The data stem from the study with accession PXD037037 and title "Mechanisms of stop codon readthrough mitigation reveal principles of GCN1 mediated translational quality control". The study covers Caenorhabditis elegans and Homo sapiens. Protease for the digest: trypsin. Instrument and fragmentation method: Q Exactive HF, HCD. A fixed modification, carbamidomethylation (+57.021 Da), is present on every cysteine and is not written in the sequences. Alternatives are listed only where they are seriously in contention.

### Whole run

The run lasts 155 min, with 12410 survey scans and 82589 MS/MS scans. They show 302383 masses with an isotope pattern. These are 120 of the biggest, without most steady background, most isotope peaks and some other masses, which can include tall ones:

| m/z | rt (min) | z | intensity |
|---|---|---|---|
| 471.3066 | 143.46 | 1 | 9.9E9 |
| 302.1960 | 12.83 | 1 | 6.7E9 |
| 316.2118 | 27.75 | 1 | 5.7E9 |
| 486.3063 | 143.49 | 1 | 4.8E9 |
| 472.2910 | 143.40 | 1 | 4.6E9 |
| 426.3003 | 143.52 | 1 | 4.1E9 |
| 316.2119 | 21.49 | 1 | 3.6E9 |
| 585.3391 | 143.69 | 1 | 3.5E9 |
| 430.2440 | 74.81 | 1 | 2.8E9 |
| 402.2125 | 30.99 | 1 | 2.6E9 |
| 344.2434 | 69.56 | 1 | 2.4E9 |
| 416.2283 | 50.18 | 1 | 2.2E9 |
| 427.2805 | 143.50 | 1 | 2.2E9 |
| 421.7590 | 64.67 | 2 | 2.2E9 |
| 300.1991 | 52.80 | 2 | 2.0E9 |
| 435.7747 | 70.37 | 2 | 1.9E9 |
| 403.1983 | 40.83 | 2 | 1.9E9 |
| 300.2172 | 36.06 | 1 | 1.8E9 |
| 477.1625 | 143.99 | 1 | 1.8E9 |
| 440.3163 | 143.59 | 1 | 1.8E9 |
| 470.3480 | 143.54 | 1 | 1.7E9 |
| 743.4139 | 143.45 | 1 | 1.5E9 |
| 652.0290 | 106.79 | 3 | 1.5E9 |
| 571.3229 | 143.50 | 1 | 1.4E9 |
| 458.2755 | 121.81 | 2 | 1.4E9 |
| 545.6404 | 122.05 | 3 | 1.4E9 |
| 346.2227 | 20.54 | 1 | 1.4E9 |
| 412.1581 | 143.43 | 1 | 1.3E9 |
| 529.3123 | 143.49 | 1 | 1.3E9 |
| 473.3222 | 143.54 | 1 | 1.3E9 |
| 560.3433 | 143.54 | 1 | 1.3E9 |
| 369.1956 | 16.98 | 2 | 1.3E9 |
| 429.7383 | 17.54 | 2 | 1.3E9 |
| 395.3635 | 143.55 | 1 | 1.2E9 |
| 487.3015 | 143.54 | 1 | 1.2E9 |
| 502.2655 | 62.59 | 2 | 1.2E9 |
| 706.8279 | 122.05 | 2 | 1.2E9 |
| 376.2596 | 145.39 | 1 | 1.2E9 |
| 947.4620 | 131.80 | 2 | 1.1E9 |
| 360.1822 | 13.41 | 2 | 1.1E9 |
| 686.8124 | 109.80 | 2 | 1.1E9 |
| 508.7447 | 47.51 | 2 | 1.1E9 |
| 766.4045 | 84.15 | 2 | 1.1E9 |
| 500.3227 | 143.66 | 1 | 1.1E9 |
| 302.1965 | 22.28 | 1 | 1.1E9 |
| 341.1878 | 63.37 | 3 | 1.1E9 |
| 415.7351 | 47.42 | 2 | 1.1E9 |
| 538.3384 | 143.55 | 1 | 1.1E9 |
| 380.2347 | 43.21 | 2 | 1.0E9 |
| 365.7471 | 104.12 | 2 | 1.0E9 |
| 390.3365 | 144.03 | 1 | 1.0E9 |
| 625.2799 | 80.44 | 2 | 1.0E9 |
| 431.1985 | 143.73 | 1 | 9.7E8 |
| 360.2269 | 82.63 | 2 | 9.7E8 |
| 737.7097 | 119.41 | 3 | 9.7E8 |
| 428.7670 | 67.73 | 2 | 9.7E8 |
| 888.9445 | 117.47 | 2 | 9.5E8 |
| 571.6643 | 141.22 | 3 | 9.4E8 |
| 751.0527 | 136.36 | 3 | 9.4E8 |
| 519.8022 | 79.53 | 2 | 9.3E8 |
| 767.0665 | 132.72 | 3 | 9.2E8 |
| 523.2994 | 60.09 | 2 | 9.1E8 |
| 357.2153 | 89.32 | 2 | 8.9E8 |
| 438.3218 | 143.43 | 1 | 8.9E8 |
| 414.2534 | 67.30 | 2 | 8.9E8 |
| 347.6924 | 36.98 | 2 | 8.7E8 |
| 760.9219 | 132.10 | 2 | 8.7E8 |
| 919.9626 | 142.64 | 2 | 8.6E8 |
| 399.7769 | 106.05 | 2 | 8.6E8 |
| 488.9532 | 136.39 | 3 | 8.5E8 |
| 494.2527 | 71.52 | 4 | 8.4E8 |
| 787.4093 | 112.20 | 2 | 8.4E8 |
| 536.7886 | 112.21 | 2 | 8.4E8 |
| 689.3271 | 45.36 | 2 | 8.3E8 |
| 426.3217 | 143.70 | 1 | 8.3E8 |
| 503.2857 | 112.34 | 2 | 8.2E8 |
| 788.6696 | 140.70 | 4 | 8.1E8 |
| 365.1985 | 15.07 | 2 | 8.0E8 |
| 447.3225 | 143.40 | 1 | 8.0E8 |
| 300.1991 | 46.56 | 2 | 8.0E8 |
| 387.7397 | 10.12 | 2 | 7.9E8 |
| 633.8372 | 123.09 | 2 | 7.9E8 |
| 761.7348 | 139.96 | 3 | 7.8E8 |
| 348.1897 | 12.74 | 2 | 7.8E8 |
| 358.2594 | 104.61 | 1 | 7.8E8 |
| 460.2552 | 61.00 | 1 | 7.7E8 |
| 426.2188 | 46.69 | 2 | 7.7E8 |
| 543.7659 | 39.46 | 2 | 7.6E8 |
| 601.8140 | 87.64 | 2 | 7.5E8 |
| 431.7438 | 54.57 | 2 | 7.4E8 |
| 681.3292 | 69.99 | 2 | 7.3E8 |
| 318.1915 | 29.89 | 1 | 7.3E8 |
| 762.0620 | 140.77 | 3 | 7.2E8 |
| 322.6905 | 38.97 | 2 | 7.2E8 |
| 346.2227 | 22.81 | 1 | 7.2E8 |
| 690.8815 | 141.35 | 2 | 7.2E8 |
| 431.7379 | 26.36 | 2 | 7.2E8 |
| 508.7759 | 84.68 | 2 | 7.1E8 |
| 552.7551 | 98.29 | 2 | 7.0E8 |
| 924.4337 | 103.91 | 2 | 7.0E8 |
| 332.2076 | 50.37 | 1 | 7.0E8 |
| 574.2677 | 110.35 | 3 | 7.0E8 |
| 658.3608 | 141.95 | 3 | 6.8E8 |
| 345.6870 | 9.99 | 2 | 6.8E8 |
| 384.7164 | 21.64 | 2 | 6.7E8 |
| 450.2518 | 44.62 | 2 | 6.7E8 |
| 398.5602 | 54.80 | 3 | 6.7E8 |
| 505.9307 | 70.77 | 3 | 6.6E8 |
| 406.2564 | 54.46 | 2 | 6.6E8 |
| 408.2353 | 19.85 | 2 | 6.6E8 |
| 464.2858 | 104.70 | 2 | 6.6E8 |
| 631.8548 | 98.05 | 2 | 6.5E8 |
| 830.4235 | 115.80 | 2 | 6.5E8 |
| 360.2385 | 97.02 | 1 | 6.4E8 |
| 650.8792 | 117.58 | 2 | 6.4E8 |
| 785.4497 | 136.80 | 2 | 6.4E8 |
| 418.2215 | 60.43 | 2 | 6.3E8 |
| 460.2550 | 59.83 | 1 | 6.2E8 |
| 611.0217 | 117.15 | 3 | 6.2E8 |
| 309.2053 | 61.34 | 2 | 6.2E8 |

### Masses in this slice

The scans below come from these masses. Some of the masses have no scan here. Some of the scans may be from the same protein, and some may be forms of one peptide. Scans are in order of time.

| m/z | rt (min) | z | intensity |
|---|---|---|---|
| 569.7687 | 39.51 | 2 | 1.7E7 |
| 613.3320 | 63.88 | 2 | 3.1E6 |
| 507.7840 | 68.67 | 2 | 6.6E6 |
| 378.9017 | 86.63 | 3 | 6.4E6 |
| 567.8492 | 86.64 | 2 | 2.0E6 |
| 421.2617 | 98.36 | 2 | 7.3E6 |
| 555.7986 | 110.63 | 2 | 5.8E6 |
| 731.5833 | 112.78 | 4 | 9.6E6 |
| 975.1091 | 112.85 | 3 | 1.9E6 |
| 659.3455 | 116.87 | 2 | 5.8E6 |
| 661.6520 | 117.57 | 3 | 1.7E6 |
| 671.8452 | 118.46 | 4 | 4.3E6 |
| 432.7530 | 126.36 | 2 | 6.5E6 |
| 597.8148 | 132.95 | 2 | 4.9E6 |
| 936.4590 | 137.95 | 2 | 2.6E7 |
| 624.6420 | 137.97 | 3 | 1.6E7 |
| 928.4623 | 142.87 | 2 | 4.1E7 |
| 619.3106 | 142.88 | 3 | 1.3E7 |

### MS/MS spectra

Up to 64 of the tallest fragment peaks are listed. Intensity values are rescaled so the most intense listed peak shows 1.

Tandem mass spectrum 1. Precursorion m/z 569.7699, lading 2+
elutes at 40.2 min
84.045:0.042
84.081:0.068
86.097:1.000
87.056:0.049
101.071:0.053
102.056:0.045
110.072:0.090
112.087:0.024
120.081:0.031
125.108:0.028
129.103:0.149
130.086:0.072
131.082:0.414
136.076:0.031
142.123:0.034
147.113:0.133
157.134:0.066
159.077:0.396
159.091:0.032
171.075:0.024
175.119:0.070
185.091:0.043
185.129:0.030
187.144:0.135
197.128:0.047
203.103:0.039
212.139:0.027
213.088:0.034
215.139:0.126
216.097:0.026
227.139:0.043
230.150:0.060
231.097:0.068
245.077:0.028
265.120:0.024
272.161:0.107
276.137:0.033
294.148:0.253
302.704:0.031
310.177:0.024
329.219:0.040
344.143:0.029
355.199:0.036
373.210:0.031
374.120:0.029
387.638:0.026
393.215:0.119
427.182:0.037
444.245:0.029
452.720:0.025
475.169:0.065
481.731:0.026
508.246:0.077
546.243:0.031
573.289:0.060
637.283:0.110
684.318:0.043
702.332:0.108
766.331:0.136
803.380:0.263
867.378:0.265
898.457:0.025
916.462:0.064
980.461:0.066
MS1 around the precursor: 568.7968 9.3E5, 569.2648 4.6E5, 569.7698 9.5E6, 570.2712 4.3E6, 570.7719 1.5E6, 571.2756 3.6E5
Candidate: SALTEEDVM[Oxidation]K (confidence 99%)
Protein: Small ribosomal subunit protein uS2 (rps-0, P46769)
Annotated peaks:
84.045:0.042 "imm. E-H2O"
84.081:0.068 "imm. K-NH3"
86.097:1.000 "imm. L/I"
87.056:0.049 "?"
101.071:0.053 "?"
102.056:0.045 "imm. E"
110.072:0.090 "?"
112.087:0.024 "?"
120.081:0.031 "?"
125.108:0.028 "?"
129.103:0.149 "y1-H2O"
130.086:0.072 "y1-NH3"
131.082:0.414 "a2"
136.076:0.031 "?"
142.123:0.034 "?"
147.113:0.133 "y1"
157.134:0.066 "internal AL-CO"
159.077:0.396 "b2"
159.091:0.032 "?"
171.075:0.024 "?"
175.119:0.070 "?"
185.091:0.043 "?"
185.129:0.030 "internal AL"
187.144:0.135 "internal LT-CO"
197.128:0.047 "internal LT-H2O"
203.103:0.039 "internal TE-CO"
212.139:0.027 "?"
213.088:0.034 "internal TE-H2O"
215.139:0.126 "internal LT"
216.097:0.026 "?"
227.139:0.043 "?"
230.150:0.060 "y2-CH4SO"
231.097:0.068 "internal TE"
245.077:0.028 "internal ED"
265.120:0.024 "?"
272.161:0.107 "b3"
276.137:0.033 "y2-H2O"
294.148:0.253 "y2"
302.704:0.031 "?"
310.177:0.024 "?"
329.219:0.040 "y3-CH4SO"
344.143:0.029 "internal EDV"
355.199:0.036 "b4-H2O"
373.210:0.031 "b4"
374.120:0.029 "internal EED"
387.638:0.026 "?"
393.215:0.119 "y3"
427.182:0.037 "?"
444.245:0.029 "y4-CH4SO"
452.720:0.025 "?"
475.169:0.065 "internal TEED"
481.731:0.026 "y8-H2O^2"
508.246:0.077 "y4"
546.243:0.031 "?"
573.289:0.060 "y5-CH4SO"
637.283:0.110 "y5"
684.318:0.043 "?"
702.332:0.108 "y6-CH4SO"
766.331:0.136 "y6"
803.380:0.263 "y7-CH4SO"
867.378:0.265 "y7"
898.457:0.025 "?"
916.462:0.064 "y8-CH4SO"
980.461:0.066 "y8"

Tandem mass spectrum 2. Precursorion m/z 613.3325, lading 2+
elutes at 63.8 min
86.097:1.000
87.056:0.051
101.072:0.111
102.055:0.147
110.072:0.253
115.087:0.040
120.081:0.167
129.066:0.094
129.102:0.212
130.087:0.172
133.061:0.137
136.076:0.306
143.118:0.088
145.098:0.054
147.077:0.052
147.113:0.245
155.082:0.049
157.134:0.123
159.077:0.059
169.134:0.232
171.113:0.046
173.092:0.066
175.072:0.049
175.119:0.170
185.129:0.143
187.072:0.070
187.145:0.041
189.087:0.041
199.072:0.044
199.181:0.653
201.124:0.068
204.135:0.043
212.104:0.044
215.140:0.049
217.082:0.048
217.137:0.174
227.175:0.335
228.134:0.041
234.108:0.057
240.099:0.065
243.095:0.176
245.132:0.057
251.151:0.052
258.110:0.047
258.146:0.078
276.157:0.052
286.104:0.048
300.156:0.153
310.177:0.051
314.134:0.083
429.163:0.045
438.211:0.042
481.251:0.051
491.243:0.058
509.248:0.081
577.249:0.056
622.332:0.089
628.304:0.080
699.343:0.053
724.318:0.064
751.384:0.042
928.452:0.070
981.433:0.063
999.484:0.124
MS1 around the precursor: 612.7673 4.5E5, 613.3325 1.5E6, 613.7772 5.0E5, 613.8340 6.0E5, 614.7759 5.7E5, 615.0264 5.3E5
Candidate: LLATQAHLGSTN (confidence 99%)
Protein: Small ribosomal subunit protein uS2 (rps-0, P46769)
Annotated peaks:
86.097:1.000 "imm. L/I"
87.056:0.051 "imm. N"
101.072:0.111 "imm. Q"
102.055:0.147 "?"
110.072:0.253 "imm. H"
115.087:0.040 "?"
120.081:0.167 "?"
129.066:0.094 "?"
129.102:0.212 "?"
130.087:0.172 "?"
133.061:0.137 "y1"
136.076:0.306 "?"
143.118:0.088 "?"
145.098:0.054 "?"
147.077:0.052 "?"
147.113:0.245 "?"
155.082:0.049 "?"
157.134:0.123 "?"
159.077:0.059 "?"
169.134:0.232 "?"
171.113:0.046 "?"
173.092:0.066 "?"
175.072:0.049 "?"
175.119:0.170 "?"
185.129:0.143 "?"
187.072:0.070 "?"
187.145:0.041 "?"
189.087:0.041 "?"
199.072:0.044 "?"
199.181:0.653 "a2"
201.124:0.068 "?"
204.135:0.043 "?"
212.104:0.044 "?"
215.140:0.049 "?"
217.082:0.048 "y2-NH3"
217.137:0.174 "?"
227.175:0.335 "b2"
228.134:0.041 "?"
234.108:0.057 "y2"
240.099:0.065 "?"
243.095:0.176 "?"
245.132:0.057 "?"
251.151:0.052 "?"
258.110:0.047 "?"
258.146:0.078 "internal LGS"
276.157:0.052 "?"
286.104:0.048 "?"
300.156:0.153 "?"
310.177:0.051 "?"
314.134:0.083 "?"
429.163:0.045 "?"
438.211:0.042 "internal TQAH"
481.251:0.051 "?"
491.243:0.058 "y5"
509.248:0.081 "?"
577.249:0.056 "?"
622.332:0.089 "?"
628.304:0.080 "y6"
699.343:0.053 "y7"
724.318:0.064 "?"
751.384:0.042 "?"
928.452:0.070 "y9"
981.433:0.063 "?"
999.484:0.124 "y10"

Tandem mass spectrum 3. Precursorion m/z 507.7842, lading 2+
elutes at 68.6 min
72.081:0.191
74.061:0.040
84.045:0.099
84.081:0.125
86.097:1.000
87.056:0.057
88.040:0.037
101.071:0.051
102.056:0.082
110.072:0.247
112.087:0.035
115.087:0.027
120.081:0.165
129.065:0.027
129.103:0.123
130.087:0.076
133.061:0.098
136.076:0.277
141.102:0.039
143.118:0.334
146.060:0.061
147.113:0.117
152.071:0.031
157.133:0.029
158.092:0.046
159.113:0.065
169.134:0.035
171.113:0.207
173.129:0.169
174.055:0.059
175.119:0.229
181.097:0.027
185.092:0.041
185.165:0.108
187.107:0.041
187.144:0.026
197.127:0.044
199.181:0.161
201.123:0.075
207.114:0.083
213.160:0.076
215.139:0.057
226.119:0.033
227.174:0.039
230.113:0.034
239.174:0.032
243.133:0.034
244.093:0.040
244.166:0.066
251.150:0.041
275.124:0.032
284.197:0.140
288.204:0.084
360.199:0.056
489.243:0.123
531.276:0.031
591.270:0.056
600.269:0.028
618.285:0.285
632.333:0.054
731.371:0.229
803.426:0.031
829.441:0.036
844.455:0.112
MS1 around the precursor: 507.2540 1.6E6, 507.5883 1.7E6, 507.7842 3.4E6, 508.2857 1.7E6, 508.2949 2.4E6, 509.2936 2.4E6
Candidate: GILIEEANR (confidence 99%)
Protein: Uncharacterized protein T19C3.5 (T19C3.5, Q10011)
Annotated peaks:
72.081:0.191 "?"
74.061:0.040 "?"
84.045:0.099 "imm. E-H2O"
84.081:0.125 "?"
86.097:1.000 "imm. L/I"
87.056:0.057 "imm. N"
88.040:0.037 "?"
101.071:0.051 "?"
102.056:0.082 "imm. E"
110.072:0.247 "?"
112.087:0.035 "imm. R-NH3"
115.087:0.027 "?"
120.081:0.165 "?"
129.065:0.027 "?"
129.103:0.123 "?"
130.087:0.076 "?"
133.061:0.098 "?"
136.076:0.277 "?"
141.102:0.039 "?"
143.118:0.334 "a2"
146.060:0.061 "?"
147.113:0.117 "?"
152.071:0.031 "?"
157.133:0.029 "?"
158.092:0.046 "y1-NH3"
159.113:0.065 "?"
169.134:0.035 "?"
171.113:0.207 "b2"
173.129:0.169 "?"
174.055:0.059 "?"
175.119:0.229 "y1"
181.097:0.027 "?"
185.092:0.041 "?"
185.165:0.108 "?"
187.107:0.041 "?"
187.144:0.026 "?"
197.127:0.044 "?"
199.181:0.161 "internal IL-CO"
201.123:0.075 "?"
207.114:0.083 "?"
213.160:0.076 "?"
215.139:0.057 "internal IE-CO"
226.119:0.033 "?"
227.174:0.039 "internal IL"
230.113:0.034 "?"
239.174:0.032 "?"
243.133:0.034 "internal IE"
244.093:0.040 "?"
244.166:0.066 "?"
251.150:0.041 "?"
275.124:0.032 "?"
284.197:0.140 "b3"
288.204:0.084 "?"
360.199:0.056 "y3"
489.243:0.123 "y4"
531.276:0.031 "?"
591.270:0.056 "?"
600.269:0.028 "?"
618.285:0.285 "y5"
632.333:0.054 "?"
731.371:0.229 "y6"
803.426:0.031 "?"
829.441:0.036 "?"
844.455:0.112 "y7"

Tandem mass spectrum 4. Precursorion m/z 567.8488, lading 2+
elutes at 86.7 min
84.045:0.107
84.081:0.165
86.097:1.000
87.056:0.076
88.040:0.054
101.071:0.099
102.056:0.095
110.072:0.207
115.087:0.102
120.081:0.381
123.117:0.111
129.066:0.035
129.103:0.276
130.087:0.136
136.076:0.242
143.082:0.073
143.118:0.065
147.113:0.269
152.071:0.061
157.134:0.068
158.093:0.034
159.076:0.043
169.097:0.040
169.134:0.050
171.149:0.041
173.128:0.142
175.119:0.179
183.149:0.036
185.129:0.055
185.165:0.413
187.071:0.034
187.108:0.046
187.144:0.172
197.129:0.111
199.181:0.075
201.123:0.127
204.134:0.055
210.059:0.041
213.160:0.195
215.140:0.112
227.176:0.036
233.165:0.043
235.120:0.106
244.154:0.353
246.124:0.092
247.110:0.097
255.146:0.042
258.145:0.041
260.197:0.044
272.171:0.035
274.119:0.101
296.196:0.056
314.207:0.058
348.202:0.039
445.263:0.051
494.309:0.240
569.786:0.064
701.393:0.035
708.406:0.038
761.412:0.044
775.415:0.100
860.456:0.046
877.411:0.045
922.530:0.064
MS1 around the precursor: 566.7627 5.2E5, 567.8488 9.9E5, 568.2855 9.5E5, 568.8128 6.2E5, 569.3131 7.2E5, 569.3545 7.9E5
Candidate: LVTIVDPHIK (confidence 99%)
Protein: Glycoside hydrolase family 31 N-terminal domain-containing protein (aagr-4, O17352)
Annotated peaks:
84.045:0.107 "?"
84.081:0.165 "imm. K-NH3"
86.097:1.000 "imm. L/I"
87.056:0.076 "?"
88.040:0.054 "imm. D"
101.071:0.099 "?"
102.056:0.095 "?"
110.072:0.207 "imm. H"
115.087:0.102 "?"
120.081:0.381 "?"
123.117:0.111 "?"
129.066:0.035 "?"
129.103:0.276 "y1-H2O"
130.087:0.136 "y1-NH3"
136.076:0.242 "?"
143.082:0.073 "?"
143.118:0.065 "?"
147.113:0.269 "y1"
152.071:0.061 "?"
157.134:0.068 "?"
158.093:0.034 "?"
159.076:0.043 "?"
169.097:0.040 "?"
169.134:0.050 "?"
171.149:0.041 "?"
173.128:0.142 "?"
175.119:0.179 "?"
183.149:0.036 "?"
185.129:0.055 "?"
185.165:0.413 "a2"
187.071:0.034 "?"
187.108:0.046 "?"
187.144:0.172 "?"
197.129:0.111 "?"
199.181:0.075 "?"
201.123:0.127 "?"
204.134:0.055 "?"
210.059:0.041 "?"
213.160:0.195 "b2"
215.140:0.112 "?"
227.176:0.036 "?"
233.165:0.043 "?"
235.120:0.106 "?"
244.154:0.353 "?"
246.124:0.092 "?"
247.110:0.097 "?"
255.146:0.042 "?"
258.145:0.041 "?"
260.197:0.044 "y2"
272.171:0.035 "?"
274.119:0.101 "?"
296.196:0.056 "b3-H2O"
314.207:0.058 "b3"
348.202:0.039 "internal PHI"
445.263:0.051 "?"
494.309:0.240 "y4"
569.786:0.064 "?"
701.393:0.035 "?"
708.406:0.038 "y6"
761.412:0.044 "?"
775.415:0.100 "?"
860.456:0.046 "?"
877.411:0.045 "?"
922.530:0.064 "y8"

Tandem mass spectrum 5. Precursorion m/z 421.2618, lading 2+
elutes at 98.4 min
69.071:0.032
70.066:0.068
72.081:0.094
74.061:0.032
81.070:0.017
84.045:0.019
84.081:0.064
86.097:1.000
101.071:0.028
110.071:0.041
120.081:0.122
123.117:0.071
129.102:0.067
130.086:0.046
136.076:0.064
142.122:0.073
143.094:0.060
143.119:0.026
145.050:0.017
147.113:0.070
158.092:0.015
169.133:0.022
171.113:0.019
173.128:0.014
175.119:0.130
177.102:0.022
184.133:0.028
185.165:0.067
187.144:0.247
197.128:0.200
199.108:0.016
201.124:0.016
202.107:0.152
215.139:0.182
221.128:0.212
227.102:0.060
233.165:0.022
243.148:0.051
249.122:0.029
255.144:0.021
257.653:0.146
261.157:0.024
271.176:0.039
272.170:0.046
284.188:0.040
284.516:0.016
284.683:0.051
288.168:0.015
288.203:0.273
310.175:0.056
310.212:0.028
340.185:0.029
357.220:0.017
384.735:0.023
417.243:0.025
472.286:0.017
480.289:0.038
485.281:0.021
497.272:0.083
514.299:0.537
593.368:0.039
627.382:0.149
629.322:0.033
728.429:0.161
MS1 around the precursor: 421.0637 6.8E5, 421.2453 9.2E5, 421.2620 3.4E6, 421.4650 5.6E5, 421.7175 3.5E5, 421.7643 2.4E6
Candidate: ITIPEIR (confidence 99%)
Protein: Uncharacterized protein T19C3.5 (T19C3.5, Q10011)
Annotated peaks:
69.071:0.032 "?"
70.066:0.068 "imm. P"
72.081:0.094 "?"
74.061:0.032 "imm. T"
81.070:0.017 "?"
84.045:0.019 "imm. E-H2O"
84.081:0.064 "?"
86.097:1.000 "imm. L/I"
101.071:0.028 "?"
110.071:0.041 "?"
120.081:0.122 "?"
123.117:0.071 "?"
129.102:0.067 "?"
130.086:0.046 "?"
136.076:0.064 "?"
142.122:0.073 "?"
143.094:0.060 "?"
143.119:0.026 "?"
145.050:0.017 "?"
147.113:0.070 "?"
158.092:0.015 "y1-NH3"
169.133:0.022 "?"
171.113:0.019 "?"
173.128:0.014 "?"
175.119:0.130 "y1"
177.102:0.022 "?"
184.133:0.028 "?"
185.165:0.067 "?"
187.144:0.247 "a2"
197.128:0.200 "b2-H2O"
199.108:0.016 "internal PE-CO"
201.124:0.016 "?"
202.107:0.152 "?"
215.139:0.182 "b2"
221.128:0.212 "?"
227.102:0.060 "internal PE"
233.165:0.022 "?"
243.148:0.051 "?"
249.122:0.029 "?"
255.144:0.021 "?"
257.653:0.146 "y4^2"
261.157:0.024 "?"
271.176:0.039 "y2-NH3"
272.170:0.046 "?"
284.188:0.040 "?"
284.516:0.016 "?"
284.683:0.051 "?"
288.168:0.015 "?"
288.203:0.273 "y2"
310.175:0.056 "?"
310.212:0.028 "b3-H2O"
340.185:0.029 "internal IPE"
357.220:0.017 "?"
384.735:0.023 "?"
417.243:0.025 "y3"
472.286:0.017 "?"
480.289:0.038 "?"
485.281:0.021 "?"
497.272:0.083 "y4-NH3"
514.299:0.537 "y4"
593.368:0.039 "?"
627.382:0.149 "y5"
629.322:0.033 "?"
728.429:0.161 "y6"

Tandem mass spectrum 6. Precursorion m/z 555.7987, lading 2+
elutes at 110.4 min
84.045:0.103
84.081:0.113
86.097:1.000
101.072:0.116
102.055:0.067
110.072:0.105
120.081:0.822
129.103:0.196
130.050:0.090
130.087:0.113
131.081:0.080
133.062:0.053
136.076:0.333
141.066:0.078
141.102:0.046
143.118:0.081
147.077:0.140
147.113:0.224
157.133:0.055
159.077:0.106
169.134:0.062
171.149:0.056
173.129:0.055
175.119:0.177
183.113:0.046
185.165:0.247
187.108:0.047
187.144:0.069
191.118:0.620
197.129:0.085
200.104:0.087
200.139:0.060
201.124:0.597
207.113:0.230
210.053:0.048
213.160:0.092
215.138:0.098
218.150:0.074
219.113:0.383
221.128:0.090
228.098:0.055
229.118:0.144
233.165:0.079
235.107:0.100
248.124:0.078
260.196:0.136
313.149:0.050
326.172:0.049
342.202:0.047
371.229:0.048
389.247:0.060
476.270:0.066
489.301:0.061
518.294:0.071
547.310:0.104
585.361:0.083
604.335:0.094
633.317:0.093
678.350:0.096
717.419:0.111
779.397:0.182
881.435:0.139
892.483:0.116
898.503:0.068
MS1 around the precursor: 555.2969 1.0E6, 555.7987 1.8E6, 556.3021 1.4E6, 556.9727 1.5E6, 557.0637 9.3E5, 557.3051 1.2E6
Candidate: AFLTMASEIK (confidence 99%)
Protein: RAB family (rab-1, Q9UAQ6)
Annotated peaks:
84.045:0.103 "imm. E-H2O"
84.081:0.113 "imm. K-NH3"
86.097:1.000 "imm. L/I"
101.072:0.116 "?"
102.055:0.067 "imm. E"
110.072:0.105 "?"
120.081:0.822 "imm. F"
129.103:0.196 "y1-H2O"
130.050:0.090 "?"
130.087:0.113 "y1-NH3"
131.081:0.080 "internal AS-CO"
133.062:0.053 "?"
136.076:0.333 "?"
141.066:0.078 "internal AS-H2O"
141.102:0.046 "?"
143.118:0.081 "?"
147.077:0.140 "?"
147.113:0.224 "y1"
157.133:0.055 "?"
159.077:0.106 "internal AS"
169.134:0.062 "?"
171.149:0.056 "?"
173.129:0.055 "?"
175.119:0.177 "?"
183.113:0.046 "?"
185.165:0.247 "?"
187.108:0.047 "?"
187.144:0.069 "internal LT-CO"
191.118:0.620 "a2"
197.129:0.085 "internal LT-H2O"
200.104:0.087 "?"
200.139:0.060 "?"
201.124:0.597 "?"
207.113:0.230 "?"
210.053:0.048 "?"
213.160:0.092 "?"
215.138:0.098 "internal LT"
218.150:0.074 "?"
219.113:0.383 "b2"
221.128:0.090 "?"
228.098:0.055 "?"
229.118:0.144 "?"
233.165:0.079 "?"
235.107:0.100 "?"
248.124:0.078 "?"
260.196:0.136 "y2"
313.149:0.050 "?"
326.172:0.049 "?"
342.202:0.047 "?"
371.229:0.048 "y3-H2O"
389.247:0.060 "?"
476.270:0.066 "y4"
489.301:0.061 "?"
518.294:0.071 "?"
547.310:0.104 "y5"
585.361:0.083 "?"
604.335:0.094 "?"
633.317:0.093 "?"
678.350:0.096 "y6"
717.419:0.111 "?"
779.397:0.182 "y7"
881.435:0.139 "?"
892.483:0.116 "y8"
898.503:0.068 "?"

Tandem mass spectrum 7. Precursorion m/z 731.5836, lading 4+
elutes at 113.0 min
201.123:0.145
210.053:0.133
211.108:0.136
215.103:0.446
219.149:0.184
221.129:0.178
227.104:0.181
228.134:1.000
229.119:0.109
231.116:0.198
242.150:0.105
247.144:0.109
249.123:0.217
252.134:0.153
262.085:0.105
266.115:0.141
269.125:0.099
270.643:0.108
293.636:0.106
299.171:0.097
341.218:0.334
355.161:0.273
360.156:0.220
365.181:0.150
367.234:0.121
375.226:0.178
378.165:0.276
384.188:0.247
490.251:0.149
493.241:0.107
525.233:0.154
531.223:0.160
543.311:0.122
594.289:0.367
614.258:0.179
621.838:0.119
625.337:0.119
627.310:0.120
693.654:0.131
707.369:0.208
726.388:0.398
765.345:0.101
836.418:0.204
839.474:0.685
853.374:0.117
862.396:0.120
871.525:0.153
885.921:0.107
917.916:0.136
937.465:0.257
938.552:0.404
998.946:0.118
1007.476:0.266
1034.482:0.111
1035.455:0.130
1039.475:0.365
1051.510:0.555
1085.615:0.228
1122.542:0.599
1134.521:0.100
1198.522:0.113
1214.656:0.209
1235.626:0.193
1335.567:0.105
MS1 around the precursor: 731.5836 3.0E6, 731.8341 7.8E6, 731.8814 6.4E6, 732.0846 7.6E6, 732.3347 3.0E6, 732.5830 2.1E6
Candidate: VDPTANM[Oxidation]TPEQLQFHYFNM[Oxidation]HDLDK (confidence 90%)
Protein: EF-hand domain-containing protein (CELE_F55A11.1, Q20796)
Annotated peaks:
201.123:0.145 "?"
210.053:0.133 "?"
211.108:0.136 "?"
215.103:0.446 "b2"
219.149:0.184 "?"
221.129:0.178 "?"
227.104:0.181 "?"
228.134:1.000 "?"
229.119:0.109 "?"
231.116:0.198 "?"
242.150:0.105 "?"
247.144:0.109 "?"
249.123:0.217 "?"
252.134:0.153 "?"
262.085:0.105 "?"
266.115:0.141 "?"
269.125:0.099 "?"
270.643:0.108 "?"
293.636:0.106 "?"
299.171:0.097 "?"
341.218:0.334 "?"
355.161:0.273 "?"
360.156:0.220 "?"
365.181:0.150 "?"
367.234:0.121 "?"
375.226:0.178 "y3"
378.165:0.276 "?"
384.188:0.247 "?"
490.251:0.149 "y4"
493.241:0.107 "?"
525.233:0.154 "?"
531.223:0.160 "?"
543.311:0.122 "?"
594.289:0.367 "?"
614.258:0.179 "?"
621.838:0.119 "?"
625.337:0.119 "?"
627.310:0.120 "y5"
693.654:0.131 "?"
707.369:0.208 "?"
726.388:0.398 "?"
765.345:0.101 "?"
836.418:0.204 "?"
839.474:0.685 "?"
853.374:0.117 "?"
862.396:0.120 "y13^2"
871.525:0.153 "?"
885.921:0.107 "?"
917.916:0.136 "y14-NH3^2"
937.465:0.257 "?"
938.552:0.404 "?"
998.946:0.118 "?"
1007.476:0.266 "y16-CH4SO^2"
1034.482:0.111 "?"
1035.455:0.130 "y8"
1039.475:0.365 "y16^2"
1051.510:0.555 "?"
1085.615:0.228 "?"
1122.542:0.599 "?"
1134.521:0.100 "y9-CH4SO"
1198.522:0.113 "y9"
1214.656:0.209 "?"
1235.626:0.193 "?"
1335.567:0.105 "y10"

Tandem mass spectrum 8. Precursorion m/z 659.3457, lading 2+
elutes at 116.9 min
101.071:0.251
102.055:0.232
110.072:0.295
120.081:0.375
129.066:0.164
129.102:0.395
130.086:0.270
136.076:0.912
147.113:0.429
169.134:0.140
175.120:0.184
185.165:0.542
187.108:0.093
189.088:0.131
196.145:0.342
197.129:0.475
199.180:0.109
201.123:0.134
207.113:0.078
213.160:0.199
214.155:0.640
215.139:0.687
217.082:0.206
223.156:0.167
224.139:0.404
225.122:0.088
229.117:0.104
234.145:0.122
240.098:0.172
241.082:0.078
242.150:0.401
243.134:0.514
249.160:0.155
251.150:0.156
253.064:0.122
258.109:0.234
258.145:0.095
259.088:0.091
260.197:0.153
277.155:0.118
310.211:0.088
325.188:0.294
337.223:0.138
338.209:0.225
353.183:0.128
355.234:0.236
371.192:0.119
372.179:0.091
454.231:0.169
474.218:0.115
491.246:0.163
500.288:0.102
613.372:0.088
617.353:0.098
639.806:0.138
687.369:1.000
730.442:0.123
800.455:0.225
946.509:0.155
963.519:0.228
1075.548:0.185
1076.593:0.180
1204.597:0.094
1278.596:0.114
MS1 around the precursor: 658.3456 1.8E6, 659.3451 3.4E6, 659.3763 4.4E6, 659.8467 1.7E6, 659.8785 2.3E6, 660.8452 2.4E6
Candidate: IEESELEEVLK (confidence 99%)
Protein: RNA polymerase Rpb4/RPC9 core domain-containing protein (rpb-4, O02092)
Annotated peaks:
101.071:0.251 "?"
102.055:0.232 "imm. E"
110.072:0.295 "?"
120.081:0.375 "?"
129.066:0.164 "?"
129.102:0.395 "y1-H2O"
130.086:0.270 "y1-NH3"
136.076:0.912 "?"
147.113:0.429 "y1"
169.134:0.140 "?"
175.120:0.184 "?"
185.165:0.542 "?"
187.108:0.093 "?"
189.088:0.131 "?"
196.145:0.342 "?"
197.129:0.475 "?"
199.180:0.109 "?"
201.123:0.134 "?"
207.113:0.078 "?"
213.160:0.199 "?"
214.155:0.640 "?"
215.139:0.687 "a2"
217.082:0.206 "?"
223.156:0.167 "?"
224.139:0.404 "?"
225.122:0.088 "b2-H2O"
229.117:0.104 "?"
234.145:0.122 "?"
240.098:0.172 "?"
241.082:0.078 "?"
242.150:0.401 "?"
243.134:0.514 "b2"
249.160:0.155 "?"
251.150:0.156 "?"
253.064:0.122 "?"
258.109:0.234 "?"
258.145:0.095 "?"
259.088:0.091 "?"
260.197:0.153 "y2"
277.155:0.118 "?"
310.211:0.088 "?"
325.188:0.294 "?"
337.223:0.138 "?"
338.209:0.225 "?"
353.183:0.128 "?"
355.234:0.236 "?"
371.192:0.119 "?"
372.179:0.091 "b3"
454.231:0.169 "?"
474.218:0.115 "?"
491.246:0.163 "?"
500.288:0.102 "?"
613.372:0.088 "?"
617.353:0.098 "y5"
639.806:0.138 "?"
687.369:1.000 "?"
730.442:0.123 "y6"
800.455:0.225 "?"
946.509:0.155 "y8"
963.519:0.228 "?"
1075.548:0.185 "y9"
1076.593:0.180 "?"
1204.597:0.094 "y10"
1278.596:0.114 "?"
Likely co-fragmented peptide: QLIYLPVQESK [z=2] - 234.15 y2, 242.15 b2, 355.23 b3, 491.25 y4, 687.37 y6, 800.46 y7, 963.52 y8

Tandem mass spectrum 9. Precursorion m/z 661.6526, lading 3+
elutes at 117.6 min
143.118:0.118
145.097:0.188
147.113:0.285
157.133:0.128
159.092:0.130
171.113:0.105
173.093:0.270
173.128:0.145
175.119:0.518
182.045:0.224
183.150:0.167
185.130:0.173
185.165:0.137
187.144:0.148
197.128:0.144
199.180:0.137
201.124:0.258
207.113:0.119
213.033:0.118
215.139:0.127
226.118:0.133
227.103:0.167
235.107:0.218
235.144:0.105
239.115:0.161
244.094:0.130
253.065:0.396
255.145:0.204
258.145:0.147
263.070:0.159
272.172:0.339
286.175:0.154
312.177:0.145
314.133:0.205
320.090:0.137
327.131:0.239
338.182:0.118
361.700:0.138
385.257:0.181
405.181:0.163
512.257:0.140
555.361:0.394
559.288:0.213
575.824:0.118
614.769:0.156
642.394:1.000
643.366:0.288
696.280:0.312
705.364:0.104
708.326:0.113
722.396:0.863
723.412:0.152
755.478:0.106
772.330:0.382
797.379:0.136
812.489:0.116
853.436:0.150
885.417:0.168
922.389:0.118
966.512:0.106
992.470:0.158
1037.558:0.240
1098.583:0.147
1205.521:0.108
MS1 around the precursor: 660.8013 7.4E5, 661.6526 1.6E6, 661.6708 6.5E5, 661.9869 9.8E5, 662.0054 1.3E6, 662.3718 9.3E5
Candidate: DM[Oxidation]GIAFNPNDAVPIAEHR (confidence 90%)
Protein: Nucleolar protein 16 (nol-16, Q94402)
Annotated peaks:
143.118:0.118 "?"
145.097:0.188 "?"
147.113:0.285 "?"
157.133:0.128 "?"
159.092:0.130 "?"
171.113:0.105 "?"
173.093:0.270 "?"
173.128:0.145 "?"
175.119:0.518 "y1"
182.045:0.224 "?"
183.150:0.167 "?"
185.130:0.173 "?"
185.165:0.137 "?"
187.144:0.148 "?"
197.128:0.144 "?"
199.180:0.137 "?"
201.124:0.258 "?"
207.113:0.119 "?"
213.033:0.118 "?"
215.139:0.127 "?"
226.118:0.133 "?"
227.103:0.167 "?"
235.107:0.218 "?"
235.144:0.105 "?"
239.115:0.161 "?"
244.094:0.130 "?"
253.065:0.396 "?"
255.145:0.204 "?"
258.145:0.147 "?"
263.070:0.159 "b2"
272.172:0.339 "?"
286.175:0.154 "?"
312.177:0.145 "y2"
314.133:0.205 "?"
320.090:0.137 "b3"
327.131:0.239 "?"
338.182:0.118 "?"
361.700:0.138 "y6^2"
385.257:0.181 "?"
405.181:0.163 "?"
512.257:0.140 "y4"
555.361:0.394 "?"
559.288:0.213 "?"
575.824:0.118 "?"
614.769:0.156 "?"
642.394:1.000 "?"
643.366:0.288 "?"
696.280:0.312 "?"
705.364:0.104 "y6-NH3"
708.326:0.113 "?"
722.396:0.863 "y6"
723.412:0.152 "?"
755.478:0.106 "?"
772.330:0.382 "?"
797.379:0.136 "?"
812.489:0.116 "?"
853.436:0.150 "?"
885.417:0.168 "?"
922.389:0.118 "?"
966.512:0.106 "?"
992.470:0.158 "?"
1037.558:0.240 "?"
1098.583:0.147 "?"
1205.521:0.108 "?"
Likely co-fragmented peptide: THTM[Oxidation]EGVIGDNGLSGIIPR [z=3] - 239.12 b2, 272.17 y2, 385.26 y3, 555.36 y5, 642.39 y6, 755.48 y7, 772.33 b7, 885.42 b8, 1098.58 y11

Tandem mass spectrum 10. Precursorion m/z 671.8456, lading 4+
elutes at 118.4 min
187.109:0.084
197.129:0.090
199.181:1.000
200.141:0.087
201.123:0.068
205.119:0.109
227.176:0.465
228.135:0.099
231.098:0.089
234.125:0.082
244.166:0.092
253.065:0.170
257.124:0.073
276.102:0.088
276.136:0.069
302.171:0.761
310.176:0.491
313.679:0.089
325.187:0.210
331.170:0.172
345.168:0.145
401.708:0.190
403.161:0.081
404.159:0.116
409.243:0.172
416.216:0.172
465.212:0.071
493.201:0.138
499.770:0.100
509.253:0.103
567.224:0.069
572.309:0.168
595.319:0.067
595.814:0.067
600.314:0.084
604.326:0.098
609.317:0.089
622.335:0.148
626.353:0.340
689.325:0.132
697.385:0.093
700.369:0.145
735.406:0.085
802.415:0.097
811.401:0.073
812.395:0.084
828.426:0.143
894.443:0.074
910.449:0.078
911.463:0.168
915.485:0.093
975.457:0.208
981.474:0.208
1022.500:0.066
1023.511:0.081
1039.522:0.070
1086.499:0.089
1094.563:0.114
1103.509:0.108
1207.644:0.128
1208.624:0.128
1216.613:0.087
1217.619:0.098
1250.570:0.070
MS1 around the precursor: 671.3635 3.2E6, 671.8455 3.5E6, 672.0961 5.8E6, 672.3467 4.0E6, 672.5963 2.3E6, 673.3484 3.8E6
Candidate: LLATQAHLGSTNLNFQM[Oxidation]QQYVYK (confidence 99%)
Protein: Small ribosomal subunit protein uS2 (rps-0, P46769)
Annotated peaks:
187.109:0.084 "?"
197.129:0.090 "?"
199.181:1.000 "a2"
200.141:0.087 "?"
201.123:0.068 "?"
205.119:0.109 "?"
227.176:0.465 "b2"
228.135:0.099 "?"
231.098:0.089 "?"
234.125:0.082 "?"
244.166:0.092 "?"
253.065:0.170 "?"
257.124:0.073 "?"
276.102:0.088 "?"
276.136:0.069 "?"
302.171:0.761 "?"
310.176:0.491 "y2"
313.679:0.089 "?"
325.187:0.210 "?"
331.170:0.172 "?"
345.168:0.145 "?"
401.708:0.190 "?"
403.161:0.081 "?"
404.159:0.116 "internal QM[Oxidation]Q"
409.243:0.172 "y3"
416.216:0.172 "internal STNL"
465.212:0.071 "?"
493.201:0.138 "?"
499.770:0.100 "?"
509.253:0.103 "?"
567.224:0.069 "internal M[Oxidation]QQY"
572.309:0.168 "y4"
595.319:0.067 "b12-H2O^2"
595.814:0.067 "b12-NH3^2"
600.314:0.084 "?"
604.326:0.098 "b12^2"
609.317:0.089 "?"
622.335:0.148 "?"
626.353:0.340 "?"
689.325:0.132 "?"
697.385:0.093 "?"
700.369:0.145 "y5"
735.406:0.085 "?"
802.415:0.097 "?"
811.401:0.073 "y6-NH3"
812.395:0.084 "?"
828.426:0.143 "y6"
894.443:0.074 "?"
910.449:0.078 "?"
911.463:0.168 "y7-CH4SO"
915.485:0.093 "?"
975.457:0.208 "y7"
981.474:0.208 "?"
1022.500:0.066 "?"
1023.511:0.081 "?"
1039.522:0.070 "y8-CH4SO"
1086.499:0.089 "y8-NH3"
1094.563:0.114 "?"
1103.509:0.108 "y8"
1207.644:0.128 "b12"
1208.624:0.128 "?"
1216.613:0.087 "?"
1217.619:0.098 "?"
1250.570:0.070 "?"

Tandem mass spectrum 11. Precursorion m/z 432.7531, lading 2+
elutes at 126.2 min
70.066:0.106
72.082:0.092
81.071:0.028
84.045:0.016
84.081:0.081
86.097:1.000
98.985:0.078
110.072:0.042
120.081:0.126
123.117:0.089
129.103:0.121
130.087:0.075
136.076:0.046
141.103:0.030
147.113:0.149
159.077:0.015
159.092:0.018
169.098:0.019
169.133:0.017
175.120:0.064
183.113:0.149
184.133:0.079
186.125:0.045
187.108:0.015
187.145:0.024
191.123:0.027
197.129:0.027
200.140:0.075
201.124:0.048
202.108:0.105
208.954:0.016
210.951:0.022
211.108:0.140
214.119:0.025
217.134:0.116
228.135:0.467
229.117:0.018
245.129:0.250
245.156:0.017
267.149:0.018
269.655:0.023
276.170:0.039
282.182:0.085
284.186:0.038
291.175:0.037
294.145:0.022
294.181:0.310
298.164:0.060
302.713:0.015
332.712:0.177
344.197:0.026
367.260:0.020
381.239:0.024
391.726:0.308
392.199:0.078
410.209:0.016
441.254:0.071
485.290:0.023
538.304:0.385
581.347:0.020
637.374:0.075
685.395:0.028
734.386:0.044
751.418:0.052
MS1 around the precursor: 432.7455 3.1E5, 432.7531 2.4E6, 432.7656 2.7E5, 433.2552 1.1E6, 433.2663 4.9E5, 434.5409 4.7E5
Candidate: LNVPFFK (confidence 99%)
Protein: Uncharacterized protein T19C3.5 (T19C3.5, Q10011) (or a close relative)
Annotated peaks:
70.066:0.106 "imm. P"
72.082:0.092 "imm. V"
81.071:0.028 "?"
84.045:0.016 "?"
84.081:0.081 "imm. K-NH3"
86.097:1.000 "imm. L/I"
98.985:0.078 "?"
110.072:0.042 "?"
120.081:0.126 "imm. F"
123.117:0.089 "?"
129.103:0.121 "y1-H2O"
130.087:0.075 "y1-NH3"
136.076:0.046 "?"
141.103:0.030 "?"
147.113:0.149 "y1"
159.077:0.015 "?"
159.092:0.018 "?"
169.098:0.019 "?"
169.133:0.017 "internal VP-CO"
175.120:0.064 "?"
183.113:0.149 "?"
184.133:0.079 "?"
186.125:0.045 "internal NV-CO"
187.108:0.015 "?"
187.145:0.024 "?"
191.123:0.027 "?"
197.129:0.027 "internal VP"
200.140:0.075 "a2"
201.124:0.048 "?"
202.108:0.105 "?"
208.954:0.016 "?"
210.951:0.022 "?"
211.108:0.140 "b2-NH3"
214.119:0.025 "internal NV"
217.134:0.116 "internal PF-CO"
228.135:0.467 "b2"
229.117:0.018 "?"
245.129:0.250 "internal PF"
245.156:0.017 "?"
267.149:0.018 "?"
269.655:0.023 "y4^2"
276.170:0.039 "y2-H2O"
282.182:0.085 "?"
284.186:0.038 "?"
291.175:0.037 "?"
294.145:0.022 "?"
294.181:0.310 "y2"
298.164:0.060 "?"
302.713:0.015 "?"
332.712:0.177 "?"
344.197:0.026 "internal VPF"
367.260:0.020 "?"
381.239:0.024 "?"
391.726:0.308 "?"
392.199:0.078 "internal PFF"
410.209:0.016 "?"
441.254:0.071 "y3"
485.290:0.023 "?"
538.304:0.385 "y4"
581.347:0.020 "?"
637.374:0.075 "y5"
685.395:0.028 "?"
734.386:0.044 "y6-NH3"
751.418:0.052 "y6"

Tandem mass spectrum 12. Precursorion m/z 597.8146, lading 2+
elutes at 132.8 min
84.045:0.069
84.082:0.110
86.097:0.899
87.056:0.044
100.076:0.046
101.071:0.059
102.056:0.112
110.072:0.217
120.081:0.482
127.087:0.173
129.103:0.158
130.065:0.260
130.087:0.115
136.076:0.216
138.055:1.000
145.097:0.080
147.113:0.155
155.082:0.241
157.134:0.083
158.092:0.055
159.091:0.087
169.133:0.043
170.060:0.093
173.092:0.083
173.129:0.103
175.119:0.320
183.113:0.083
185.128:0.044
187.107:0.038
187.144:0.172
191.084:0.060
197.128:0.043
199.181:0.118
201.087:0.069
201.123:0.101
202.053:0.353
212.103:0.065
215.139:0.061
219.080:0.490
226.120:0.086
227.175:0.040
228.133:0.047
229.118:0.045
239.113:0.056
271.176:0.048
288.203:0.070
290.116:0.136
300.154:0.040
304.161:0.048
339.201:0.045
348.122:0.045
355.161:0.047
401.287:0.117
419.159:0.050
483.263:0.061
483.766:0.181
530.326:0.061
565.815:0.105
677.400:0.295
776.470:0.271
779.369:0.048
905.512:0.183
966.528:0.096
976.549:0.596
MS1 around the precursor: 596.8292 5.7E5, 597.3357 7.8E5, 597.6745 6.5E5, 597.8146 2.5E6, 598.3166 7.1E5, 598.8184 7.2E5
Candidate: AM[Oxidation]AEVFELLR (confidence 99%)
Protein: Beta-lactamase-related domain-containing protein (lact-4, Q21523)
Annotated peaks:
84.045:0.069 "imm. E-H2O"
84.082:0.110 "?"
86.097:0.899 "imm. L/I"
87.056:0.044 "?"
100.076:0.046 "?"
101.071:0.059 "?"
102.056:0.112 "imm. E"
110.072:0.217 "?"
120.081:0.482 "imm. F"
127.087:0.173 "?"
129.103:0.158 "?"
130.065:0.260 "?"
130.087:0.115 "?"
136.076:0.216 "?"
138.055:1.000 "?"
145.097:0.080 "?"
147.113:0.155 "?"
155.082:0.241 "b2-CH4SO"
157.134:0.083 "?"
158.092:0.055 "y1-NH3"
159.091:0.087 "?"
169.133:0.043 "?"
170.060:0.093 "?"
173.092:0.083 "internal AE-CO"
173.129:0.103 "?"
175.119:0.320 "y1"
183.113:0.083 "?"
185.128:0.044 "?"
187.107:0.038 "?"
187.144:0.172 "?"
191.084:0.060 "a2"
197.128:0.043 "?"
199.181:0.118 "internal LL-CO"
201.087:0.069 "internal AE"
201.123:0.101 "internal EV-CO"
202.053:0.353 "?"
212.103:0.065 "?"
215.139:0.061 "?"
219.080:0.490 "b2"
226.120:0.086 "b3-CH4SO"
227.175:0.040 "internal LL"
228.133:0.047 "?"
229.118:0.045 "internal EV"
239.113:0.056 "?"
271.176:0.048 "y2-NH3"
288.203:0.070 "y2"
290.116:0.136 "b3"
300.154:0.040 "internal AEV"
304.161:0.048 "?"
339.201:0.045 "y5^2"
348.122:0.045 "internal M[Oxidation]AE"
355.161:0.047 "b4-CH4SO"
401.287:0.117 "y3"
419.159:0.050 "b4"
483.263:0.061 "?"
483.766:0.181 "?"
530.326:0.061 "y4"
565.815:0.105 "precursor-CH4SO^2"
677.400:0.295 "y5"
776.470:0.271 "y6"
779.369:0.048 "?"
905.512:0.183 "y7"
966.528:0.096 "?"
976.549:0.596 "y8"

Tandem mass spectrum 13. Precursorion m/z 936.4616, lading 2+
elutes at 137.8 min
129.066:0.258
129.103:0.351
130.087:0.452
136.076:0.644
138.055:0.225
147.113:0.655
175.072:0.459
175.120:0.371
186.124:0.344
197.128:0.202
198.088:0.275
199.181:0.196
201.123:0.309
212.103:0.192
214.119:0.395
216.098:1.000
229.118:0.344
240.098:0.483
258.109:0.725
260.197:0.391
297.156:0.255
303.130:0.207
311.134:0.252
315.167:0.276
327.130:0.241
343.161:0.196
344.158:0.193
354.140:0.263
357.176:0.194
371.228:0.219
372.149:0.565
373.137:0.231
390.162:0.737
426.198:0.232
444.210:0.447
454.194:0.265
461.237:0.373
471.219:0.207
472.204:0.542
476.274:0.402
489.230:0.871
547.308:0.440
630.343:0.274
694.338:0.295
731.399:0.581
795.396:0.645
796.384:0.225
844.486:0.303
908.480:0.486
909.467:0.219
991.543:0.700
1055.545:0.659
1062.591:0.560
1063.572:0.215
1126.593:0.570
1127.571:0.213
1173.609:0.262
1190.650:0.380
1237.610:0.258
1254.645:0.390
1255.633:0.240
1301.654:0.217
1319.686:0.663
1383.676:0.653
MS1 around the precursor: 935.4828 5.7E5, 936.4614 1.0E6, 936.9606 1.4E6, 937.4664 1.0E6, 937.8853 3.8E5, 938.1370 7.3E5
Relative to scan 6, the neutral mass is about 761.33 Da heavier. Recurring here: scan 6's y1, y2, y4 and y5.
Candidate: SSTNVEQAFLTM[Oxidation]ASEIK (confidence 99%)
Protein: RAB family (rab-1, Q9UAQ6)
Annotated peaks:
129.066:0.258 "?"
129.103:0.351 "y1-H2O"
130.087:0.452 "y1-NH3"
136.076:0.644 "?"
138.055:0.225 "?"
147.113:0.655 "y1"
175.072:0.459 "b2"
175.120:0.371 "?"
186.124:0.344 "internal NV-CO"
197.128:0.202 "?"
198.088:0.275 "internal TN-H2O"
199.181:0.196 "?"
201.123:0.309 "internal VE-CO"
212.103:0.192 "?"
214.119:0.395 "internal NV"
216.098:1.000 "internal TN"
229.118:0.344 "internal VE"
240.098:0.483 "?"
258.109:0.725 "b3-H2O"
260.197:0.391 "y2"
297.156:0.255 "internal TNV-H2O"
303.130:0.207 "internal STN"
311.134:0.252 "?"
315.167:0.276 "internal TNV"
327.130:0.241 "?"
343.161:0.196 "internal NVE"
344.158:0.193 "?"
354.140:0.263 "?"
357.176:0.194 "internal VEQ"
371.228:0.219 "y3-H2O"
372.149:0.565 "b4-H2O"
373.137:0.231 "b4-NH3"
390.162:0.737 "b4"
426.198:0.232 "?"
444.210:0.447 "internal TNVE"
454.194:0.265 "?"
461.237:0.373 "a5"
471.219:0.207 "b5-H2O"
472.204:0.542 "b5-NH3"
476.274:0.402 "y4"
489.230:0.871 "b5"
547.308:0.440 "y5"
630.343:0.274 "y6-CH4SO"
694.338:0.295 "y6"
731.399:0.581 "y7-CH4SO"
795.396:0.645 "y7"
796.384:0.225 "?"
844.486:0.303 "?"
908.480:0.486 "y8"
909.467:0.219 "?"
991.543:0.700 "y9-CH4SO"
1055.545:0.659 "y9"
1062.591:0.560 "y10-CH4SO"
1063.572:0.215 "?"
1126.593:0.570 "y10"
1127.571:0.213 "?"
1173.609:0.262 "?"
1190.650:0.380 "y11-CH4SO"
1237.610:0.258 "y11-NH3"
1254.645:0.390 "y11"
1255.633:0.240 "?"
1301.654:0.217 "?"
1319.686:0.663 "y12-CH4SO"
1383.676:0.653 "y12"

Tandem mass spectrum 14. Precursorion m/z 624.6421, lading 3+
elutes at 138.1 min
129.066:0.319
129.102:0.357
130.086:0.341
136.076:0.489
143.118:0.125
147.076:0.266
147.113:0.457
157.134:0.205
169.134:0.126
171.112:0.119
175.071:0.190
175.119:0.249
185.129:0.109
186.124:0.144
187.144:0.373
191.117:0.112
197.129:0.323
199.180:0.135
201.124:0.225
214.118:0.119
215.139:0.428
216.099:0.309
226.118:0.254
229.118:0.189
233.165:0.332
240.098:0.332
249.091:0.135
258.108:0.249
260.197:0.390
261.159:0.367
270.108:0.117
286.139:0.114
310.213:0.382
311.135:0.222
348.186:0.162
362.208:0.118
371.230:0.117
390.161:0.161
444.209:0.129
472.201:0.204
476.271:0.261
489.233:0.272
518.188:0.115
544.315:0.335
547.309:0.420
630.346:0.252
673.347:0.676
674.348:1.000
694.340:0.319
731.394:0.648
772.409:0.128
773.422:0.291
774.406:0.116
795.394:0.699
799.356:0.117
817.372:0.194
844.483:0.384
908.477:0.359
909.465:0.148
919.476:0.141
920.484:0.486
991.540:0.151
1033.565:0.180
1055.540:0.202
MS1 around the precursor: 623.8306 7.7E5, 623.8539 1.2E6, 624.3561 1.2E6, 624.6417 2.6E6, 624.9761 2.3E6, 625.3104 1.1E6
The same neutral mass as scan 13, at another charge and at about the same time. The peaks in common include that scan's y1, y2, y4, y5, y6, y7, y8 and y9.
Candidate: SSTNVEQAFLTM[Oxidation]ASEIK (confidence 99%)
Protein: RAB family (rab-1, Q9UAQ6)
Annotated peaks:
129.066:0.319 "?"
129.102:0.357 "y1-H2O"
130.086:0.341 "y1-NH3"
136.076:0.489 "?"
143.118:0.125 "?"
147.076:0.266 "a2"
147.113:0.457 "y1"
157.134:0.205 "?"
169.134:0.126 "?"
171.112:0.119 "?"
175.071:0.190 "b2"
175.119:0.249 "?"
185.129:0.109 "?"
186.124:0.144 "?"
187.144:0.373 "?"
191.117:0.112 "?"
197.129:0.323 "?"
199.180:0.135 "?"
201.124:0.225 "?"
214.118:0.119 "?"
215.139:0.428 "?"
216.099:0.309 "?"
226.118:0.254 "?"
229.118:0.189 "?"
233.165:0.332 "?"
240.098:0.332 "?"
249.091:0.135 "?"
258.108:0.249 "b3-H2O"
260.197:0.390 "y2"
261.159:0.367 "?"
270.108:0.117 "?"
286.139:0.114 "?"
310.213:0.382 "?"
311.135:0.222 "?"
348.186:0.162 "?"
362.208:0.118 "internal FLT"
371.230:0.117 "y3-H2O"
390.161:0.161 "b4"
444.209:0.129 "internal TNVE"
472.201:0.204 "b5-NH3"
476.271:0.261 "y4"
489.233:0.272 "b5"
518.188:0.115 "?"
544.315:0.335 "?"
547.309:0.420 "y5"
630.346:0.252 "y6-CH4SO"
673.347:0.676 "?"
674.348:1.000 "?"
694.340:0.319 "y6"
731.394:0.648 "y7-CH4SO"
772.409:0.128 "?"
773.422:0.291 "?"
774.406:0.116 "?"
795.394:0.699 "y7"
799.356:0.117 "b8-H2O"
817.372:0.194 "b8"
844.483:0.384 "y8-CH4SO"
908.477:0.359 "y8"
909.465:0.148 "?"
919.476:0.141 "?"
920.484:0.486 "?"
991.540:0.151 "y9-CH4SO"
1033.565:0.180 "?"
1055.540:0.202 "y9"

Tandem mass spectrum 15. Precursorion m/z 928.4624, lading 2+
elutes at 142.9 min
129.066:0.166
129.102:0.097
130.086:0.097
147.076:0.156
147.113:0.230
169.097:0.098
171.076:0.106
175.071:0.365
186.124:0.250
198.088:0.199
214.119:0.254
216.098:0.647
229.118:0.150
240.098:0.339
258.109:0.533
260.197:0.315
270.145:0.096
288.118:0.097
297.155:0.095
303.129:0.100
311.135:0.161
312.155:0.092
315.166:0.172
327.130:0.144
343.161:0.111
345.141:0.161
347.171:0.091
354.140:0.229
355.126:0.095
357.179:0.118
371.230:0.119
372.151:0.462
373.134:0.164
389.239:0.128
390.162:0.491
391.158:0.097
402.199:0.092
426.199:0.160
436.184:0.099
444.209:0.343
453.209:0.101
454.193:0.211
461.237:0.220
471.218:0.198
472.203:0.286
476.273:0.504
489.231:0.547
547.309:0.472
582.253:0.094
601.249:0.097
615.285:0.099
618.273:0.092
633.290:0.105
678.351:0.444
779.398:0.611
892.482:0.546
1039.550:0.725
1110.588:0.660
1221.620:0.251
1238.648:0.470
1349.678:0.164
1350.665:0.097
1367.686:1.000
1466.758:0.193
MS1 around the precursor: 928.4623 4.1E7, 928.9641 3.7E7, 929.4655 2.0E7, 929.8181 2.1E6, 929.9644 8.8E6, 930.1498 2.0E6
Against scan 14, this peptide measures about 15.99 Da lighter. Recurring here: scan 14's b2, b4, b5, y1, y2, y4 and y5. Shifted by that mass: that scan's y6 to 678.35, y7 to 779.40, y8 to 892.48, y9 to 1039.55.
Candidate: SSTNVEQAFLTMASEIK (confidence 99%)
Protein: RAB family (rab-1, Q9UAQ6)
Annotated peaks:
129.066:0.166 "?"
129.102:0.097 "y1-H2O"
130.086:0.097 "y1-NH3"
147.076:0.156 "a2"
147.113:0.230 "y1"
169.097:0.098 "?"
171.076:0.106 "?"
175.071:0.365 "b2"
186.124:0.250 "internal NV-CO"
198.088:0.199 "internal TN-H2O"
214.119:0.254 "internal NV"
216.098:0.647 "internal TN"
229.118:0.150 "internal VE"
240.098:0.339 "?"
258.109:0.533 "b3-H2O"
260.197:0.315 "y2"
270.145:0.096 "?"
288.118:0.097 "internal ASE"
297.155:0.095 "internal TNV-H2O"
303.129:0.100 "internal STN"
311.135:0.161 "?"
312.155:0.092 "?"
315.166:0.172 "internal TNV"
327.130:0.144 "?"
343.161:0.111 "internal NVE"
345.141:0.161 "?"
347.171:0.091 "internal QAF"
354.140:0.229 "?"
355.126:0.095 "?"
357.179:0.118 "internal VEQ"
371.230:0.119 "y3-H2O"
372.151:0.462 "b4-H2O"
373.134:0.164 "b4-NH3"
389.239:0.128 "y3"
390.162:0.491 "b4"
391.158:0.097 "?"
402.199:0.092 "internal STNV"
426.199:0.160 "?"
436.184:0.099 "?"
444.209:0.343 "internal TNVE"
453.209:0.101 "?"
454.193:0.211 "?"
461.237:0.220 "a5"
471.218:0.198 "b5-H2O"
472.203:0.286 "b5-NH3"
476.273:0.504 "y4"
489.231:0.547 "b5"
547.309:0.472 "y5"
582.253:0.094 "?"
601.249:0.097 "b6-NH3"
615.285:0.099 "?"
618.273:0.092 "b6"
633.290:0.105 "?"
678.351:0.444 "y6"
779.398:0.611 "y7"
892.482:0.546 "y8"
1039.550:0.725 "y9"
1110.588:0.660 "y10"
1221.620:0.251 "y11-NH3"
1238.648:0.470 "y11"
1349.678:0.164 "y12-H2O"
1350.665:0.097 "y12-NH3"
1367.686:1.000 "y12"
1466.758:0.193 "y13"

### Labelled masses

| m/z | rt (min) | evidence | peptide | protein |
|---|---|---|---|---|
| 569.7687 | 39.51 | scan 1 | SALTEEDVM[Oxidation]K | rps-0 |
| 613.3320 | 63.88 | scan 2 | LLATQAHLGSTN | rps-0 |
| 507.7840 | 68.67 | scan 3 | GILIEEANR | T19C3.5 |
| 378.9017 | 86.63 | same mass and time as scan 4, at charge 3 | LVTIVDPHIK | aagr-4 |
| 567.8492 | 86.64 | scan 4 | LVTIVDPHIK | aagr-4 |
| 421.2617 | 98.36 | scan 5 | ITIPEIR | T19C3.5 |
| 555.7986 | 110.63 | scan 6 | AFLTMASEIK | rab-1 |
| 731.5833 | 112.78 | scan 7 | VDPTANM[Oxidation]TPEQLQFHYFNM[Oxidation]HDLDK | EF-hand domain-containing protein (Q20796) |
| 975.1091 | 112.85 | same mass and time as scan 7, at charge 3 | VDPTANM[Oxidation]TPEQLQFHYFNM[Oxidation]HDLDK | EF-hand domain-containing protein (Q20796) |
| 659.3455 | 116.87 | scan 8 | IEESELEEVLK | rpb-4 |
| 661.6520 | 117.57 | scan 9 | DM[Oxidation]GIAFNPNDAVPIAEHR | nol-16 |
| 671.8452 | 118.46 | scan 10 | LLATQAHLGSTNLNFQM[Oxidation]QQYVYK | rps-0 |
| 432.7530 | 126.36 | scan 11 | LNVPFFK | T19C3.5 (or a close relative) |
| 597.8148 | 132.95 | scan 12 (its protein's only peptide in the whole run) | AM[Oxidation]AEVFELLR | lact-4 (rests on one peptide) |
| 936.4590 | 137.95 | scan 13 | SSTNVEQAFLTM[Oxidation]ASEIK | rab-1 |
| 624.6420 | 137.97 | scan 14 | SSTNVEQAFLTM[Oxidation]ASEIK | rab-1 |
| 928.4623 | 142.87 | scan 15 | SSTNVEQAFLTMASEIK | rab-1 |
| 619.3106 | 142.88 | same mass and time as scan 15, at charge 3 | SSTNVEQAFLTMASEIK | rab-1 |

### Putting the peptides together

- Scans 1, 2 and 10: 3 peptides of Small ribosomal subunit protein uS2 (rps-0, P46769). These scans cover residues 8-40 of its 276 residues.
- Scans 3, 5 and 11: 3 peptides of Uncharacterized protein T19C3.5 (T19C3.5, Q10011). These scans cover residues 39-45, 62-68 and 209-217 of its 490 residues. 1 of the peptides could also come from a close relative.
- Scans 6, 13, 14 and 15: 2 peptides of RAB family (rab-1, Q9UAQ6). These scans cover residues 157-173 of its 205 residues.